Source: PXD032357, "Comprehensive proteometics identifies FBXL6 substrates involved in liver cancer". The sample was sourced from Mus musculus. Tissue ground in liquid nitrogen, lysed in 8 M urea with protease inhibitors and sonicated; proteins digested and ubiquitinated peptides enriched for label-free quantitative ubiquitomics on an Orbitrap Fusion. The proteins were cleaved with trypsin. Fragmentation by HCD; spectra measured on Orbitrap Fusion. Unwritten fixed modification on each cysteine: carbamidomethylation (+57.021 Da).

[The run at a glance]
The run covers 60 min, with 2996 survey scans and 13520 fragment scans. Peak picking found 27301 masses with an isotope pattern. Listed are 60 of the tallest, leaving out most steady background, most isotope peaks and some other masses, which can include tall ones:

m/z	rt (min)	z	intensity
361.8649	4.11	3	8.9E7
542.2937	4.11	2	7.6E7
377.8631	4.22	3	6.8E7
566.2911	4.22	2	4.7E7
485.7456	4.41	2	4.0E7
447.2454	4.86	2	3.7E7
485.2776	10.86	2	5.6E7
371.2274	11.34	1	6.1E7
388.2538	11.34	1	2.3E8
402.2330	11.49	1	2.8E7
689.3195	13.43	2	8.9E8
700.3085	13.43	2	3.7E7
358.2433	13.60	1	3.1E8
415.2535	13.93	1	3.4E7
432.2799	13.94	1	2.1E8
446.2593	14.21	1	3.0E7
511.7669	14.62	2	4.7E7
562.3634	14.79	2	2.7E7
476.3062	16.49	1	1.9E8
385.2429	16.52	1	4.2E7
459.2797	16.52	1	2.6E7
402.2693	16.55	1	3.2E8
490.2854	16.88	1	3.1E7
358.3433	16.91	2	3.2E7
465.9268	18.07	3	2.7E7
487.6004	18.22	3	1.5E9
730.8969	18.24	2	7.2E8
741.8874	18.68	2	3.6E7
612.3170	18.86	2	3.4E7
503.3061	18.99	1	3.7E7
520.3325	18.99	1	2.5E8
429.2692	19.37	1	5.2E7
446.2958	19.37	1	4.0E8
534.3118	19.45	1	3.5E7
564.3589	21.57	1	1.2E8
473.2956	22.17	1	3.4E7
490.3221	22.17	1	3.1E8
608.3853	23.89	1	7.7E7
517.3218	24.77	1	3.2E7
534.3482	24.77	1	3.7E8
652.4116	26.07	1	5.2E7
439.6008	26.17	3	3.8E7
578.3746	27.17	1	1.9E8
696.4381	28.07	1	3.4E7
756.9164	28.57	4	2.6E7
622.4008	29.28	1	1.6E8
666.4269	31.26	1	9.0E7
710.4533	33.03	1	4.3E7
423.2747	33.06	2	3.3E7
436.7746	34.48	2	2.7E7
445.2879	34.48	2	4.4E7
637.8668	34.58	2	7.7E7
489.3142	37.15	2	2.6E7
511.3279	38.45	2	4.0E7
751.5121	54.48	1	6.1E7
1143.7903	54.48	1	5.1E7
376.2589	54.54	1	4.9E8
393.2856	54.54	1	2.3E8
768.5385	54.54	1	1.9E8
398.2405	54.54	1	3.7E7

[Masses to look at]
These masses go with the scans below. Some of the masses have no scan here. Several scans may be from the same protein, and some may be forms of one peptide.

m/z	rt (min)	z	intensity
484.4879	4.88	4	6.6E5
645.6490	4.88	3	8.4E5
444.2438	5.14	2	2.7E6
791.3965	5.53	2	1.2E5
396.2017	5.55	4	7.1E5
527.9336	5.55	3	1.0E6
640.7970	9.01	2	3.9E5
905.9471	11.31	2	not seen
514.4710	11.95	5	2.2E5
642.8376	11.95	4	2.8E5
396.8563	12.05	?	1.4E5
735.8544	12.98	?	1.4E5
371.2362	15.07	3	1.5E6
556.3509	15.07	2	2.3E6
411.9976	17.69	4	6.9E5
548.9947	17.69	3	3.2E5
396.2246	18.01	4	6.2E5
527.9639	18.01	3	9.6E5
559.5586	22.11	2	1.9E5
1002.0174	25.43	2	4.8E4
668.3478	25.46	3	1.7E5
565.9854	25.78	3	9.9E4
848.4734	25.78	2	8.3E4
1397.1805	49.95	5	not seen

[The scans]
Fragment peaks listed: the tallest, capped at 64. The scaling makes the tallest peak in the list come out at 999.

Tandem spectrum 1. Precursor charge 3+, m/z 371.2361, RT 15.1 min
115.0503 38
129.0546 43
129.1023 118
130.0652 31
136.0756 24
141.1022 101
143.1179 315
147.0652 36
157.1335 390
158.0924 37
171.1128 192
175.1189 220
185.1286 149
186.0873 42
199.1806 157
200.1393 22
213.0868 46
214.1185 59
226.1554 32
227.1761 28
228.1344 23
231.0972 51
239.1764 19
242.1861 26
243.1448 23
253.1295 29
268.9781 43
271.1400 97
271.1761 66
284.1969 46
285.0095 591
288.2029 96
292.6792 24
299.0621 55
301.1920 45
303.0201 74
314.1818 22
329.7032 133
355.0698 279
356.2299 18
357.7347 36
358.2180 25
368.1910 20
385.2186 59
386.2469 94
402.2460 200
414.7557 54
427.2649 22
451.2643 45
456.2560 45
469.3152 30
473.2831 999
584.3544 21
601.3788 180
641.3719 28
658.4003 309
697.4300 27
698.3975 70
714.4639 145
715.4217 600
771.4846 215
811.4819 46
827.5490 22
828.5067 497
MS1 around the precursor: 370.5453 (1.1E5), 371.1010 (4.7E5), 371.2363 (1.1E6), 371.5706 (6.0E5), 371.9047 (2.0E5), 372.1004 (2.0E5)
Peptide: VAILK[GG]ANLR
Conf.: 99%
Labelled peaks: a2 = 143.1179 | internal-AI-CO = 157.1335 | y1-NH3 = 158.0924 | b2 = 171.1128 | y1 = 175.1189 | internal-AI = 185.1286 | internal-AN = 186.0873 | internal-IL-CO = 199.1806 | internal-NL-CO = 200.1393 | internal-IL = 227.1761 | internal-NL = 228.1344 | y2-NH3 = 271.1761 | b3 = 284.1969 | y2 = 288.2029 | internal-K[GG]A = 314.1818 | internal-LK[GG] = 356.2299 | y5^2 = 358.2180 | y3-NH3 = 385.2186 | y3 = 402.2460 | y6^2 = 414.7557 | internal-LK[GG]A = 427.2649 | y4-NH3 = 456.2560 | internal-ILK[GG] = 469.3152 | y4 = 473.2831 | y5-NH3 = 698.3975 | y5 = 715.4217 | y6-NH3 = 811.4819 | y6 = 828.5067

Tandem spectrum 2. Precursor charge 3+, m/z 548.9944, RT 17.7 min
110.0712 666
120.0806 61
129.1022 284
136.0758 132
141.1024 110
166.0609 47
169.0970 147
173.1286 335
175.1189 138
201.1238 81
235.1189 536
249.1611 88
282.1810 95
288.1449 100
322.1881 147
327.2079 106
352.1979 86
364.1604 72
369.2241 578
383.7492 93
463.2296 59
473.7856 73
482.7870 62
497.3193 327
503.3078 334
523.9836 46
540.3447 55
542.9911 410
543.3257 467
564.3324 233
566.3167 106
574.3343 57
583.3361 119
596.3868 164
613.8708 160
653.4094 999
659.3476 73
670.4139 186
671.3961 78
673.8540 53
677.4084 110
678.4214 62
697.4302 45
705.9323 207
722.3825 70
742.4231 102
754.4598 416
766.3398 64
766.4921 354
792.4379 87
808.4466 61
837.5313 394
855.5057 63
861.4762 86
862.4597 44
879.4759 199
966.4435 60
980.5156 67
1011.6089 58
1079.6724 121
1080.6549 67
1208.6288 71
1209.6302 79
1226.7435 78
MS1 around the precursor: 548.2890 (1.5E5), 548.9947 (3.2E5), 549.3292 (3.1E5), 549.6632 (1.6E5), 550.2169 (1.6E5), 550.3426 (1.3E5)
Peptide: HPALFK[GG]AIGVKPPR
Conf.: 99%
Labelled peaks: imm. H = 110.0712 | imm. F = 120.0806 | internal-PA-CO = 141.1024 | internal-PA = 169.0970 | y1 = 175.1189 | b2 = 235.1189 | y4^2 = 249.1611 | internal-PAL = 282.1810 | b3-H2O = 288.1449 | y6^2 = 327.2079 | y3-NH3 = 352.1979 | y3 = 369.2241 | y7^2 = 383.7492 | y4 = 497.3193 | y13^3 = 503.3078 | prec-H2O^3 = 542.9911 | prec-H2O^3 13C = 543.3257 | internal-ALFK[GG] = 574.3343 | y5 = 596.3868 | y10^2 = 613.8708 | y6 = 653.4094 | y11^2 = 670.4139 | y12^2 = 705.9323 | internal-PALFK[GG]A = 742.4231 | y13^2 = 754.4598 | y7 = 766.4921 | b6 = 808.4466 | y8 = 837.5313 | b7-H2O = 861.4762 | b7-NH3 = 862.4597 | b7 = 879.4759 | y9 = 1079.6724 | y10 = 1226.7435

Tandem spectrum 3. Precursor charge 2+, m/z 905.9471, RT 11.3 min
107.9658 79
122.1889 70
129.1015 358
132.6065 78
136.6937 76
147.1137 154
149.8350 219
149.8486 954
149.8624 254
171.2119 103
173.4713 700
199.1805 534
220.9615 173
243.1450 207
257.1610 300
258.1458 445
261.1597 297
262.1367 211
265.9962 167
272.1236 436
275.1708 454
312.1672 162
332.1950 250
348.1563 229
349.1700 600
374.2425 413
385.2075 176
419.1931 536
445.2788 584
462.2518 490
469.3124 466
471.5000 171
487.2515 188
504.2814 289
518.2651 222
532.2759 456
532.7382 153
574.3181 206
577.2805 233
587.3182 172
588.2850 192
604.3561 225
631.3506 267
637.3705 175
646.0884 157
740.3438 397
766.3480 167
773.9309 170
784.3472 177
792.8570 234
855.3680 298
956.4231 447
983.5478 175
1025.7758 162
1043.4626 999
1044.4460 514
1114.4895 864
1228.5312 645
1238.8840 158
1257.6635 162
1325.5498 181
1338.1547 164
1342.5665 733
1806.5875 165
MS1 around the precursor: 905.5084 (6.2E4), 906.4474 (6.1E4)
Peptide: LIK[GG]NNASTDYDLSDK
Conf.: 99%
Labelled peaks: y1-H2O = 129.1015 | y1 = 147.1137 | a2 = 199.1805 | y2 = 262.1367 | y3 = 349.1700 | y4 = 462.2518 | b3 = 469.3124 | y5 = 577.2805 | y6 = 740.3438 | y13-NH3^2 = 784.3472 | y13^2 = 792.8570 | y7 = 855.3680 | y8 = 956.4231 | y9 = 1043.4626 | y10 = 1114.4895 | y11 = 1228.5312 | y12-NH3 = 1325.5498 | y12 = 1342.5665

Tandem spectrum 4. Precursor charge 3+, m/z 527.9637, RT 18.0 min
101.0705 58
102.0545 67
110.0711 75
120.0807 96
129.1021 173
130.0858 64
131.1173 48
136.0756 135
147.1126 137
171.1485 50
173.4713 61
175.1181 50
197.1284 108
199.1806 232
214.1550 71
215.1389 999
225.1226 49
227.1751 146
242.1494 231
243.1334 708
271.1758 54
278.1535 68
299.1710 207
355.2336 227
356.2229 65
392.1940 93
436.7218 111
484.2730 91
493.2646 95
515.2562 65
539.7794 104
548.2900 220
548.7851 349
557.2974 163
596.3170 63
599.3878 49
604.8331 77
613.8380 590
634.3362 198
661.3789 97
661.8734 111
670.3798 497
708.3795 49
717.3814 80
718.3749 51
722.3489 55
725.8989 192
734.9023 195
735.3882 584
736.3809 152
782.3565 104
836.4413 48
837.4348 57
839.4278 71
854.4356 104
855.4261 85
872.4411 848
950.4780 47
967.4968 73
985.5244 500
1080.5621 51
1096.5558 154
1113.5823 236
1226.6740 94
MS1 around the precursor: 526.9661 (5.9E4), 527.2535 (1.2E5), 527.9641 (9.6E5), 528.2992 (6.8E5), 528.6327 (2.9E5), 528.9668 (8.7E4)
Peptide: LEILQIHTK[GG]NMK
Conf.: 99%
Labelled peaks: imm. Q = 101.0705 | imm. E = 102.0545 | imm. H = 110.0711 | y1-H2O = 129.1021 | y1-NH3 = 130.0858 | y1 = 147.1126 | internal-IL-CO = 199.1806 | internal-LQ-CO = 214.1550 | a2 = 215.1389 | b2-H2O = 225.1226 | internal-IL = 227.1751 | internal-LQ = 242.1494 | b2 = 243.1334 | y2 = 278.1535 | internal-ILQ = 355.2336 | b3 = 356.2229 | y3 = 392.1940 | y6^2 = 436.7218 | internal-EILQ = 484.2730 | y7^2 = 493.2646 | y8-H2O^2 = 548.2900 | y8-NH3^2 = 548.7851 | y8^2 = 557.2974 | y9-H2O^2 = 604.8331 | y9^2 = 613.8380 | y4 = 634.3362 | y10-H2O^2 = 661.3789 | y10-NH3^2 = 661.8734 | y10^2 = 670.3798 | y5-H2O = 717.3814 | y11-H2O^2 = 725.8989 | y11^2 = 734.9023 | y5 = 735.3882 | y6-H2O = 854.4356 | y6-NH3 = 855.4261 | y6 = 872.4411 | y7 = 985.5244 | y8-NH3 = 1096.5558 | y8 = 1113.5823 | y9 = 1226.6740

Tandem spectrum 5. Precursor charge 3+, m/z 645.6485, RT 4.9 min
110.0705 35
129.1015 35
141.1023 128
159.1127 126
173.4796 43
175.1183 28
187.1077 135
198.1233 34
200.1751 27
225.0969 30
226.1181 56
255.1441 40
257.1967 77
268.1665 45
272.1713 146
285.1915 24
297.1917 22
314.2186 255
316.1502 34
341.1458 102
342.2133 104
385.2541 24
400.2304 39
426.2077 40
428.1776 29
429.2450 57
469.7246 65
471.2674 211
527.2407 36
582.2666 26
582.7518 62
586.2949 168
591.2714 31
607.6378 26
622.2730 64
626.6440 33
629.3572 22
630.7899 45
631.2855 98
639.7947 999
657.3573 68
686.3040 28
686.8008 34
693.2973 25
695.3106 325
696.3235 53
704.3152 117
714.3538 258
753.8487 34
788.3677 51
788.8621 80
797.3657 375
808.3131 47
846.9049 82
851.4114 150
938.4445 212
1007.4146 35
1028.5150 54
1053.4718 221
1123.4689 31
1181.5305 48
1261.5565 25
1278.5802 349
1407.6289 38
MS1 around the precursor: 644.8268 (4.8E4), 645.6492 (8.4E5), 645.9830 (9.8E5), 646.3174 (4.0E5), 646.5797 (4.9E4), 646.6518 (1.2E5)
Peptide: K[GG]VSVEPQDSHQDAQPR
Conf.: 99%
Labelled peaks: imm. H = 110.0705 | internal-VS-CO = 159.1127 | y1 = 175.1183 | internal-VS = 187.1077 | internal-PQ-CO = 198.1233 | internal-SH = 225.0969 | internal-PQ = 226.1181 | y2-NH3 = 255.1441 | y2 = 272.1713 | a2 = 314.2186 | internal-SVE = 316.1502 | internal-PQD = 341.1458 | b2 = 342.2133 | y3 = 400.2304 | y7^2 = 426.2077 | internal-PQDS = 428.1776 | b3 = 429.2450 | y8^2 = 469.7246 | y4 = 471.2674 | y9^2 = 527.2407 | y10-H2O^2 = 582.2666 | y10-NH3^2 = 582.7518 | y5 = 586.2949 | y10^2 = 591.2714 | a5 = 629.3572 | y11-H2O^2 = 630.7899 | y11-NH3^2 = 631.2855 | y11^2 = 639.7947 | b5 = 657.3573 | internal-PQDSHQ = 693.2973 | y12-H2O^2 = 695.3106 | y12^2 = 704.3152 | y6 = 714.3538 | y13^2 = 753.8487 | y14-H2O^2 = 788.3677 | y14-H2O^2 13C = 788.8621 | y14^2 = 797.3657 | y15^2 = 846.9049 | y7 = 851.4114 | y8 = 938.4445 | y9 = 1053.4718 | y10 = 1181.5305 | y11-NH3 = 1261.5565 | y11 = 1278.5802 | y12 = 1407.6289

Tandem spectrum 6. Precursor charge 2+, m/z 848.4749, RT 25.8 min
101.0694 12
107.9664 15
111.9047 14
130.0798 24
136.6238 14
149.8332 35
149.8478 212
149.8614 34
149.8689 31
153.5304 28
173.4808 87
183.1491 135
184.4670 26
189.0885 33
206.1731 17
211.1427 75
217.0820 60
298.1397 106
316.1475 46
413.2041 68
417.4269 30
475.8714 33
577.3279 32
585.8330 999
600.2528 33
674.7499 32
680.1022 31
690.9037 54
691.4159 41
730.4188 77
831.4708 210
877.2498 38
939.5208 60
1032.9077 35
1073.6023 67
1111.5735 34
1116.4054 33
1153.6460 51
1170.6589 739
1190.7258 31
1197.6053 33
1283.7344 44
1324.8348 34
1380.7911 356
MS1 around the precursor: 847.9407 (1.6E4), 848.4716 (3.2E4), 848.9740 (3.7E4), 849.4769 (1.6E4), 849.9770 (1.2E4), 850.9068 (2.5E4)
Peptide: DTVPIPK[GG]TGLSQLGR
Conf.: 99%
Labelled peaks: imm. Q = 101.0694 | internal-PI-CO = 183.1491 | a2 = 189.0885 | internal-PI = 211.1427 | b2 = 217.0820 | b3-H2O = 298.1397 | b3 = 316.1475 | b4 = 413.2041 | y10-NH3^2 = 577.3279 | y10^2 = 585.8330 | y12^2 = 690.9037 | y7 = 730.4188 | y8 = 831.4708 | y9 = 1073.6023 | y10-NH3 = 1153.6460 | y10 = 1170.6589 | y11 = 1283.7344 | y12 = 1380.7911

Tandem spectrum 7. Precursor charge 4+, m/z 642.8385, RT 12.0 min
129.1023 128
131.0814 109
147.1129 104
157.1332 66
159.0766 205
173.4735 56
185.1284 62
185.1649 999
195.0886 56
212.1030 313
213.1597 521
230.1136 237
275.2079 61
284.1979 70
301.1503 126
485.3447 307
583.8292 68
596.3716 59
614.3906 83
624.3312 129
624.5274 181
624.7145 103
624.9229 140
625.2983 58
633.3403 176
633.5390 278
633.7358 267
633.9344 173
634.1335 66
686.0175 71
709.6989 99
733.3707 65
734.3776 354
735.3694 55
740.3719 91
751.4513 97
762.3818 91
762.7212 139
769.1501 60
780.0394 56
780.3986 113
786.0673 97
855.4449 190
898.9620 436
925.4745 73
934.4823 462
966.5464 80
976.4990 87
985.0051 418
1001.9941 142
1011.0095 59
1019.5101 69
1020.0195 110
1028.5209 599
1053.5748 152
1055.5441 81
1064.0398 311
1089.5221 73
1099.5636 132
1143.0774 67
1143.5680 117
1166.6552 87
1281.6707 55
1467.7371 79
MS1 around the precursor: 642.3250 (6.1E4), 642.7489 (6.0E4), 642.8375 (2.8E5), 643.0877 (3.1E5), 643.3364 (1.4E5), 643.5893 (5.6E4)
Peptide: VLASAASTASK[GG]GEDLSSQHEPLKK
Conf.: 99%
Labelled peaks: y1-H2O = 129.1023 | internal-AS-CO = 131.0814 | y1 = 147.1129 | internal-LA-CO = 157.1332 | internal-AS = 159.0766 | internal-LA = 185.1284 | a2 = 185.1649 | internal-ASA-H2O = 212.1030 | b2 = 213.1597 | internal-ASA = 230.1136 | y2 = 275.2079 | b3 = 284.1979 | internal-ASAA = 301.1503 | y4 = 485.3447 | y10^2 = 583.8292 | y5-H2O = 596.3716 | y5 = 614.3906 | y18^3 = 686.0175 | y19^3 = 709.6989 | y20^3 = 733.3707 | y13^2 = 734.3776 | y6 = 751.4513 | y21^3 = 762.3818 | y21^3 13C = 762.7212 | y22^3 = 786.0673 | y14^2 = 855.4449 | y15^2 = 898.9620 | y16-H2O^2 = 925.4745 | y16^2 = 934.4823 | y8 = 966.5464 | y17-NH3^2 = 976.4990 | y17^2 = 985.0051 | y18-H2O^2 = 1019.5101 | y18-NH3^2 = 1020.0195 | y18^2 = 1028.5209 | y9 = 1053.5748 | y19^2 = 1064.0398 | y20^2 = 1099.5636 | y21^2 = 1143.0774 | y10 = 1166.6552 | y11 = 1281.6707 | y13 = 1467.7371

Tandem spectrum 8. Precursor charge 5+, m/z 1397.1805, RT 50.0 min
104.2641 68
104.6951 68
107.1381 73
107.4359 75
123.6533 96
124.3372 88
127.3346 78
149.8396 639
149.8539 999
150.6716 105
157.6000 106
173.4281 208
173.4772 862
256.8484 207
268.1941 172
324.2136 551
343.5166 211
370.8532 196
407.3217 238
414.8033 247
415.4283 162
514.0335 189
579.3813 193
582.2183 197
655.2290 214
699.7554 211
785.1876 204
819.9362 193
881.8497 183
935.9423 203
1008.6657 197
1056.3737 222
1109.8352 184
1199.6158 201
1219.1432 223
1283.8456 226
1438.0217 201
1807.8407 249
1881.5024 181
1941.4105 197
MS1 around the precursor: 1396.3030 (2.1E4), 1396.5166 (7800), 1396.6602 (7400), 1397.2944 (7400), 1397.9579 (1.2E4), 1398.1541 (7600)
Peptide: not identified

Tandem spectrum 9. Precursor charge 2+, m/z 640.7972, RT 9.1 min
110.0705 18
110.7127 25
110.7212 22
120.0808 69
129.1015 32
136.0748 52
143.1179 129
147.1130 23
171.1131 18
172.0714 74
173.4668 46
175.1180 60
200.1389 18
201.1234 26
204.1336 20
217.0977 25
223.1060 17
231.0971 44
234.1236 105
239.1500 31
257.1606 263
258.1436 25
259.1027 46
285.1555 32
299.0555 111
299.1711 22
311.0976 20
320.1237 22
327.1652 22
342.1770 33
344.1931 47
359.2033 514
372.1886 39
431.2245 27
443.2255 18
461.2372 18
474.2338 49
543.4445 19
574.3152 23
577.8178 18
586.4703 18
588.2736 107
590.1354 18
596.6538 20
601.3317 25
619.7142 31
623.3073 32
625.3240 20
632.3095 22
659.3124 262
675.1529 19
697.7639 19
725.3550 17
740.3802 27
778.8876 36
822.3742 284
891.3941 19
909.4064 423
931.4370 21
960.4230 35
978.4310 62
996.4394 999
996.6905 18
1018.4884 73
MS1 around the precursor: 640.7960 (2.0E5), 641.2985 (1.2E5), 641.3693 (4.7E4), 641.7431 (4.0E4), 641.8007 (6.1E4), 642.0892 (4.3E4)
Peptide: GGGISSYANDPSR
Conf.: 99%
Labelled peaks: imm. Y = 136.0748 | internal-GI-CO = 143.1179 | internal-GI = 171.1131 | b3 = 172.0714 | y1 = 175.1180 | internal-IS = 201.1234 | a4 = 257.1606 | internal-GIS = 258.1436 | b4 = 285.1555 | y3-NH3 = 342.1770 | a5 = 344.1931 | y3 = 359.2033 | b5 = 372.1886 | y4 = 474.2338 | y5 = 588.2736 | y6 = 659.3124 | y7 = 822.3742 | y8-H2O = 891.3941 | y8 = 909.4064 | y9-H2O = 978.4310 | y9 = 996.4394

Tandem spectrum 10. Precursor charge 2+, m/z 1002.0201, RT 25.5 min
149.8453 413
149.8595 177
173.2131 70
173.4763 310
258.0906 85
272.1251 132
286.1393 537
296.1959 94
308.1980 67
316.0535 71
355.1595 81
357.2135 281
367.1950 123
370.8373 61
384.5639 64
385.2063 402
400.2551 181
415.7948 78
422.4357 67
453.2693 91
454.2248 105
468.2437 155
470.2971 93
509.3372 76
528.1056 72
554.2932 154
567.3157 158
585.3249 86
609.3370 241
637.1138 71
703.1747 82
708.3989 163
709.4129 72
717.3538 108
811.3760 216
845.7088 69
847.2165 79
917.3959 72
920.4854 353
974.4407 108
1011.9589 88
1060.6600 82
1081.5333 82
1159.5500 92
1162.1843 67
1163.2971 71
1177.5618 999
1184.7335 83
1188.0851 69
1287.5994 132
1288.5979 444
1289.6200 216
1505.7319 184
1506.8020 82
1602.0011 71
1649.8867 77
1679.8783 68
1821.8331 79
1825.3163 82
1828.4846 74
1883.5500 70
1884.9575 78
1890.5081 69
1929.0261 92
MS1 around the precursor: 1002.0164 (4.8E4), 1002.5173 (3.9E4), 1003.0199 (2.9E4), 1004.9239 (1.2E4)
Peptide: LGDVISIQPCPDVK[GG]YGK
Conf.: 85%
Other possibilities: LGDVISIQPCPDVKYGK[GG] - 10%
The doubt is over which residue is modified.
Labelled peaks, taking the likeliest candidate: internal-PC = 258.0906 | internal-GDV = 272.1251 | b3 = 286.1393 | a4 = 357.2135 | y3 = 367.1950 | b4 = 385.2063 | internal-PDVK[GG] = 554.2932 | b6-H2O = 567.3157 | b6 = 585.3249 | y4 = 609.3370 | y5 = 708.3989 | internal-PDVK[GG]Y = 717.3538 | internal-PCPDVK[GG] = 811.3760 | y7 = 920.4854 | y9-H2O = 1159.5500 | y9 = 1177.5618 | y10-H2O = 1287.5994 | y10-NH3 = 1288.5979 | y12 = 1505.7319

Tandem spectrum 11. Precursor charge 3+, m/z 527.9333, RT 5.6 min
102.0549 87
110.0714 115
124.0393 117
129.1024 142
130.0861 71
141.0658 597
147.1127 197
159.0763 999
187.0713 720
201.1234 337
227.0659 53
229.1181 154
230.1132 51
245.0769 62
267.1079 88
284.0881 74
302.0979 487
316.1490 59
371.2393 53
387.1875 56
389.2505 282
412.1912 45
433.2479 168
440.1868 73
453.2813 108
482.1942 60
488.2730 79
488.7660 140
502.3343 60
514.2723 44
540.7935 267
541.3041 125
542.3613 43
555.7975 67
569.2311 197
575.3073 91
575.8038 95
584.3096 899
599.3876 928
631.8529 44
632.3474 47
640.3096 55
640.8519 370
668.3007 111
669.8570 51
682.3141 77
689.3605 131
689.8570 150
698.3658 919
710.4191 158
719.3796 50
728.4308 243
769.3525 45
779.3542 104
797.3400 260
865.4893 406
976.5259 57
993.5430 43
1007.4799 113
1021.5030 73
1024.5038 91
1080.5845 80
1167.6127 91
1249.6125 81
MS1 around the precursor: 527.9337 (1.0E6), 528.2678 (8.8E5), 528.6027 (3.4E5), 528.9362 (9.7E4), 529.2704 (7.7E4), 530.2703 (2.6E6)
Peptide: GEDLSSQHEPLK[GG]K
Conf.: 99%
Labelled peaks: imm. E = 102.0549 | imm. H = 110.0714 | y1-H2O = 129.1024 | y1-NH3 = 130.0861 | y1 = 147.1127 | a2 = 159.0763 | b2 = 187.0713 | internal-LS = 201.1234 | internal-ED-H2O = 227.0659 | internal-DL = 229.1181 | internal-ED = 245.0769 | internal-HE = 267.1079 | b3-H2O = 284.0881 | b3 = 302.0979 | internal-DLS = 316.1490 | y2-H2O = 371.2393 | y2 = 389.2505 | y6^2 = 433.2479 | internal-SSQH = 440.1868 | internal-PLK[GG] = 453.2813 | y7-H2O^2 = 488.2730 | y7-NH3^2 = 488.7660 | y3 = 502.3343 | y8^2 = 540.7935 | y9-H2O^2 = 575.3073 | y9-H2O^2 13C = 575.8038 | y9^2 = 584.3096 | y4 = 599.3876 | y10^2 = 640.8519 | y11-H2O^2 = 689.3605 | y11-NH3^2 = 689.8570 | y11^2 = 698.3658 | y5-H2O = 710.4191 | y5 = 728.4308 | y6 = 865.4893 | y7-NH3 = 976.5259 | y7 = 993.5430 | y8 = 1080.5845 | y9 = 1167.6127

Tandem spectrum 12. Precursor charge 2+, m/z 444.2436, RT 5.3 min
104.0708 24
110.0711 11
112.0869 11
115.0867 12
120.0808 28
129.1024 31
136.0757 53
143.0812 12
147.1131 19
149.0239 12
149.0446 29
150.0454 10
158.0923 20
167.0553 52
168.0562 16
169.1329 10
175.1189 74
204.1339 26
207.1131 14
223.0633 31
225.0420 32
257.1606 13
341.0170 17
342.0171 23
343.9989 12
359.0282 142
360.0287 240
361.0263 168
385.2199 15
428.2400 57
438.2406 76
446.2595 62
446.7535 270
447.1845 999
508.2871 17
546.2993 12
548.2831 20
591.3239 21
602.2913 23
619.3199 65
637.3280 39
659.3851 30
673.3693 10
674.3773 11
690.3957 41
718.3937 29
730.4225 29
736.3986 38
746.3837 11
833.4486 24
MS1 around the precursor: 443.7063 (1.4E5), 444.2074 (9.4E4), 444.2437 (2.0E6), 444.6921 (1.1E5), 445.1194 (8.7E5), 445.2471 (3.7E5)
Peptide: no confident match

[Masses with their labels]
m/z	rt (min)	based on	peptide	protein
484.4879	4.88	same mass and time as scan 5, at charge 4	K[GG]VSVEPQDSHQDAQPR	Slco2b1
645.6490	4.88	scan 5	K[GG]VSVEPQDSHQDAQPR	Slco2b1
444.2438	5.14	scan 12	probably a PEG-type polymer or detergent, in a series 44.026 Da apart in neutral mass	-
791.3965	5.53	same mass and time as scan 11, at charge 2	GEDLSSQHEPLK[GG]K	Slco2b1
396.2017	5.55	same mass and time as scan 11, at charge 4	GEDLSSQHEPLK[GG]K	Slco2b1
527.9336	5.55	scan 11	GEDLSSQHEPLK[GG]K	Slco2b1
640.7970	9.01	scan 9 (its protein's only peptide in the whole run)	GGGISSYANDPSR	Entpd2 (rests on one peptide)
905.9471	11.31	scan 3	LIK[GG]NNASTDYDLSDK	Rpl3
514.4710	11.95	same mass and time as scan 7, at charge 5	VLASAASTASK[GG]GEDLSSQHEPLKK	Slco2b1
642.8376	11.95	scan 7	VLASAASTASK[GG]GEDLSSQHEPLKK	Slco2b1
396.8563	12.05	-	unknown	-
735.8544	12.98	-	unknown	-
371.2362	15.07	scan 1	VAILK[GG]ANLR	Vcp
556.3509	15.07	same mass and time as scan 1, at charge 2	VAILK[GG]ANLR	Vcp
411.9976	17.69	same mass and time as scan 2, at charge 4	HPALFK[GG]AIGVKPPR	Vcp
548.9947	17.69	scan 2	HPALFK[GG]AIGVKPPR	Vcp
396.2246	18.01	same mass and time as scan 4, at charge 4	LEILQIHTK[GG]NMK	Vcp
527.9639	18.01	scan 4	LEILQIHTK[GG]NMK	Vcp
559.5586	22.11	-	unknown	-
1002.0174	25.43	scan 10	LGDVISIQPCPDVK[GG]YGK (site uncertain)	Vcp
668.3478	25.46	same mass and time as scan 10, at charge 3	LGDVISIQPCPDVK[GG]YGK (site uncertain)	Vcp
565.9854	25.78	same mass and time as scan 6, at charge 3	DTVPIPK[GG]TGLSQLGR	Pck1
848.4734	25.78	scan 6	DTVPIPK[GG]TGLSQLGR	Pck1
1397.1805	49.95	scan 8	unknown	-

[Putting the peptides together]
- Scans 1, 2, 4 and 10: 4 peptides of Transitional endoplasmic reticulum ATPase (Vcp, Q01853). These scans cover residues 96-112, 226-239, 378-389 and 654-662 of its 806 residues.
- Scans 5, 7 and 11: 3 peptides of Solute carrier organic anion transporter family member 2B1 (Slco2b1, Q8BXB6). These scans cover residues 19-34 and 306-329 of its 683 residues.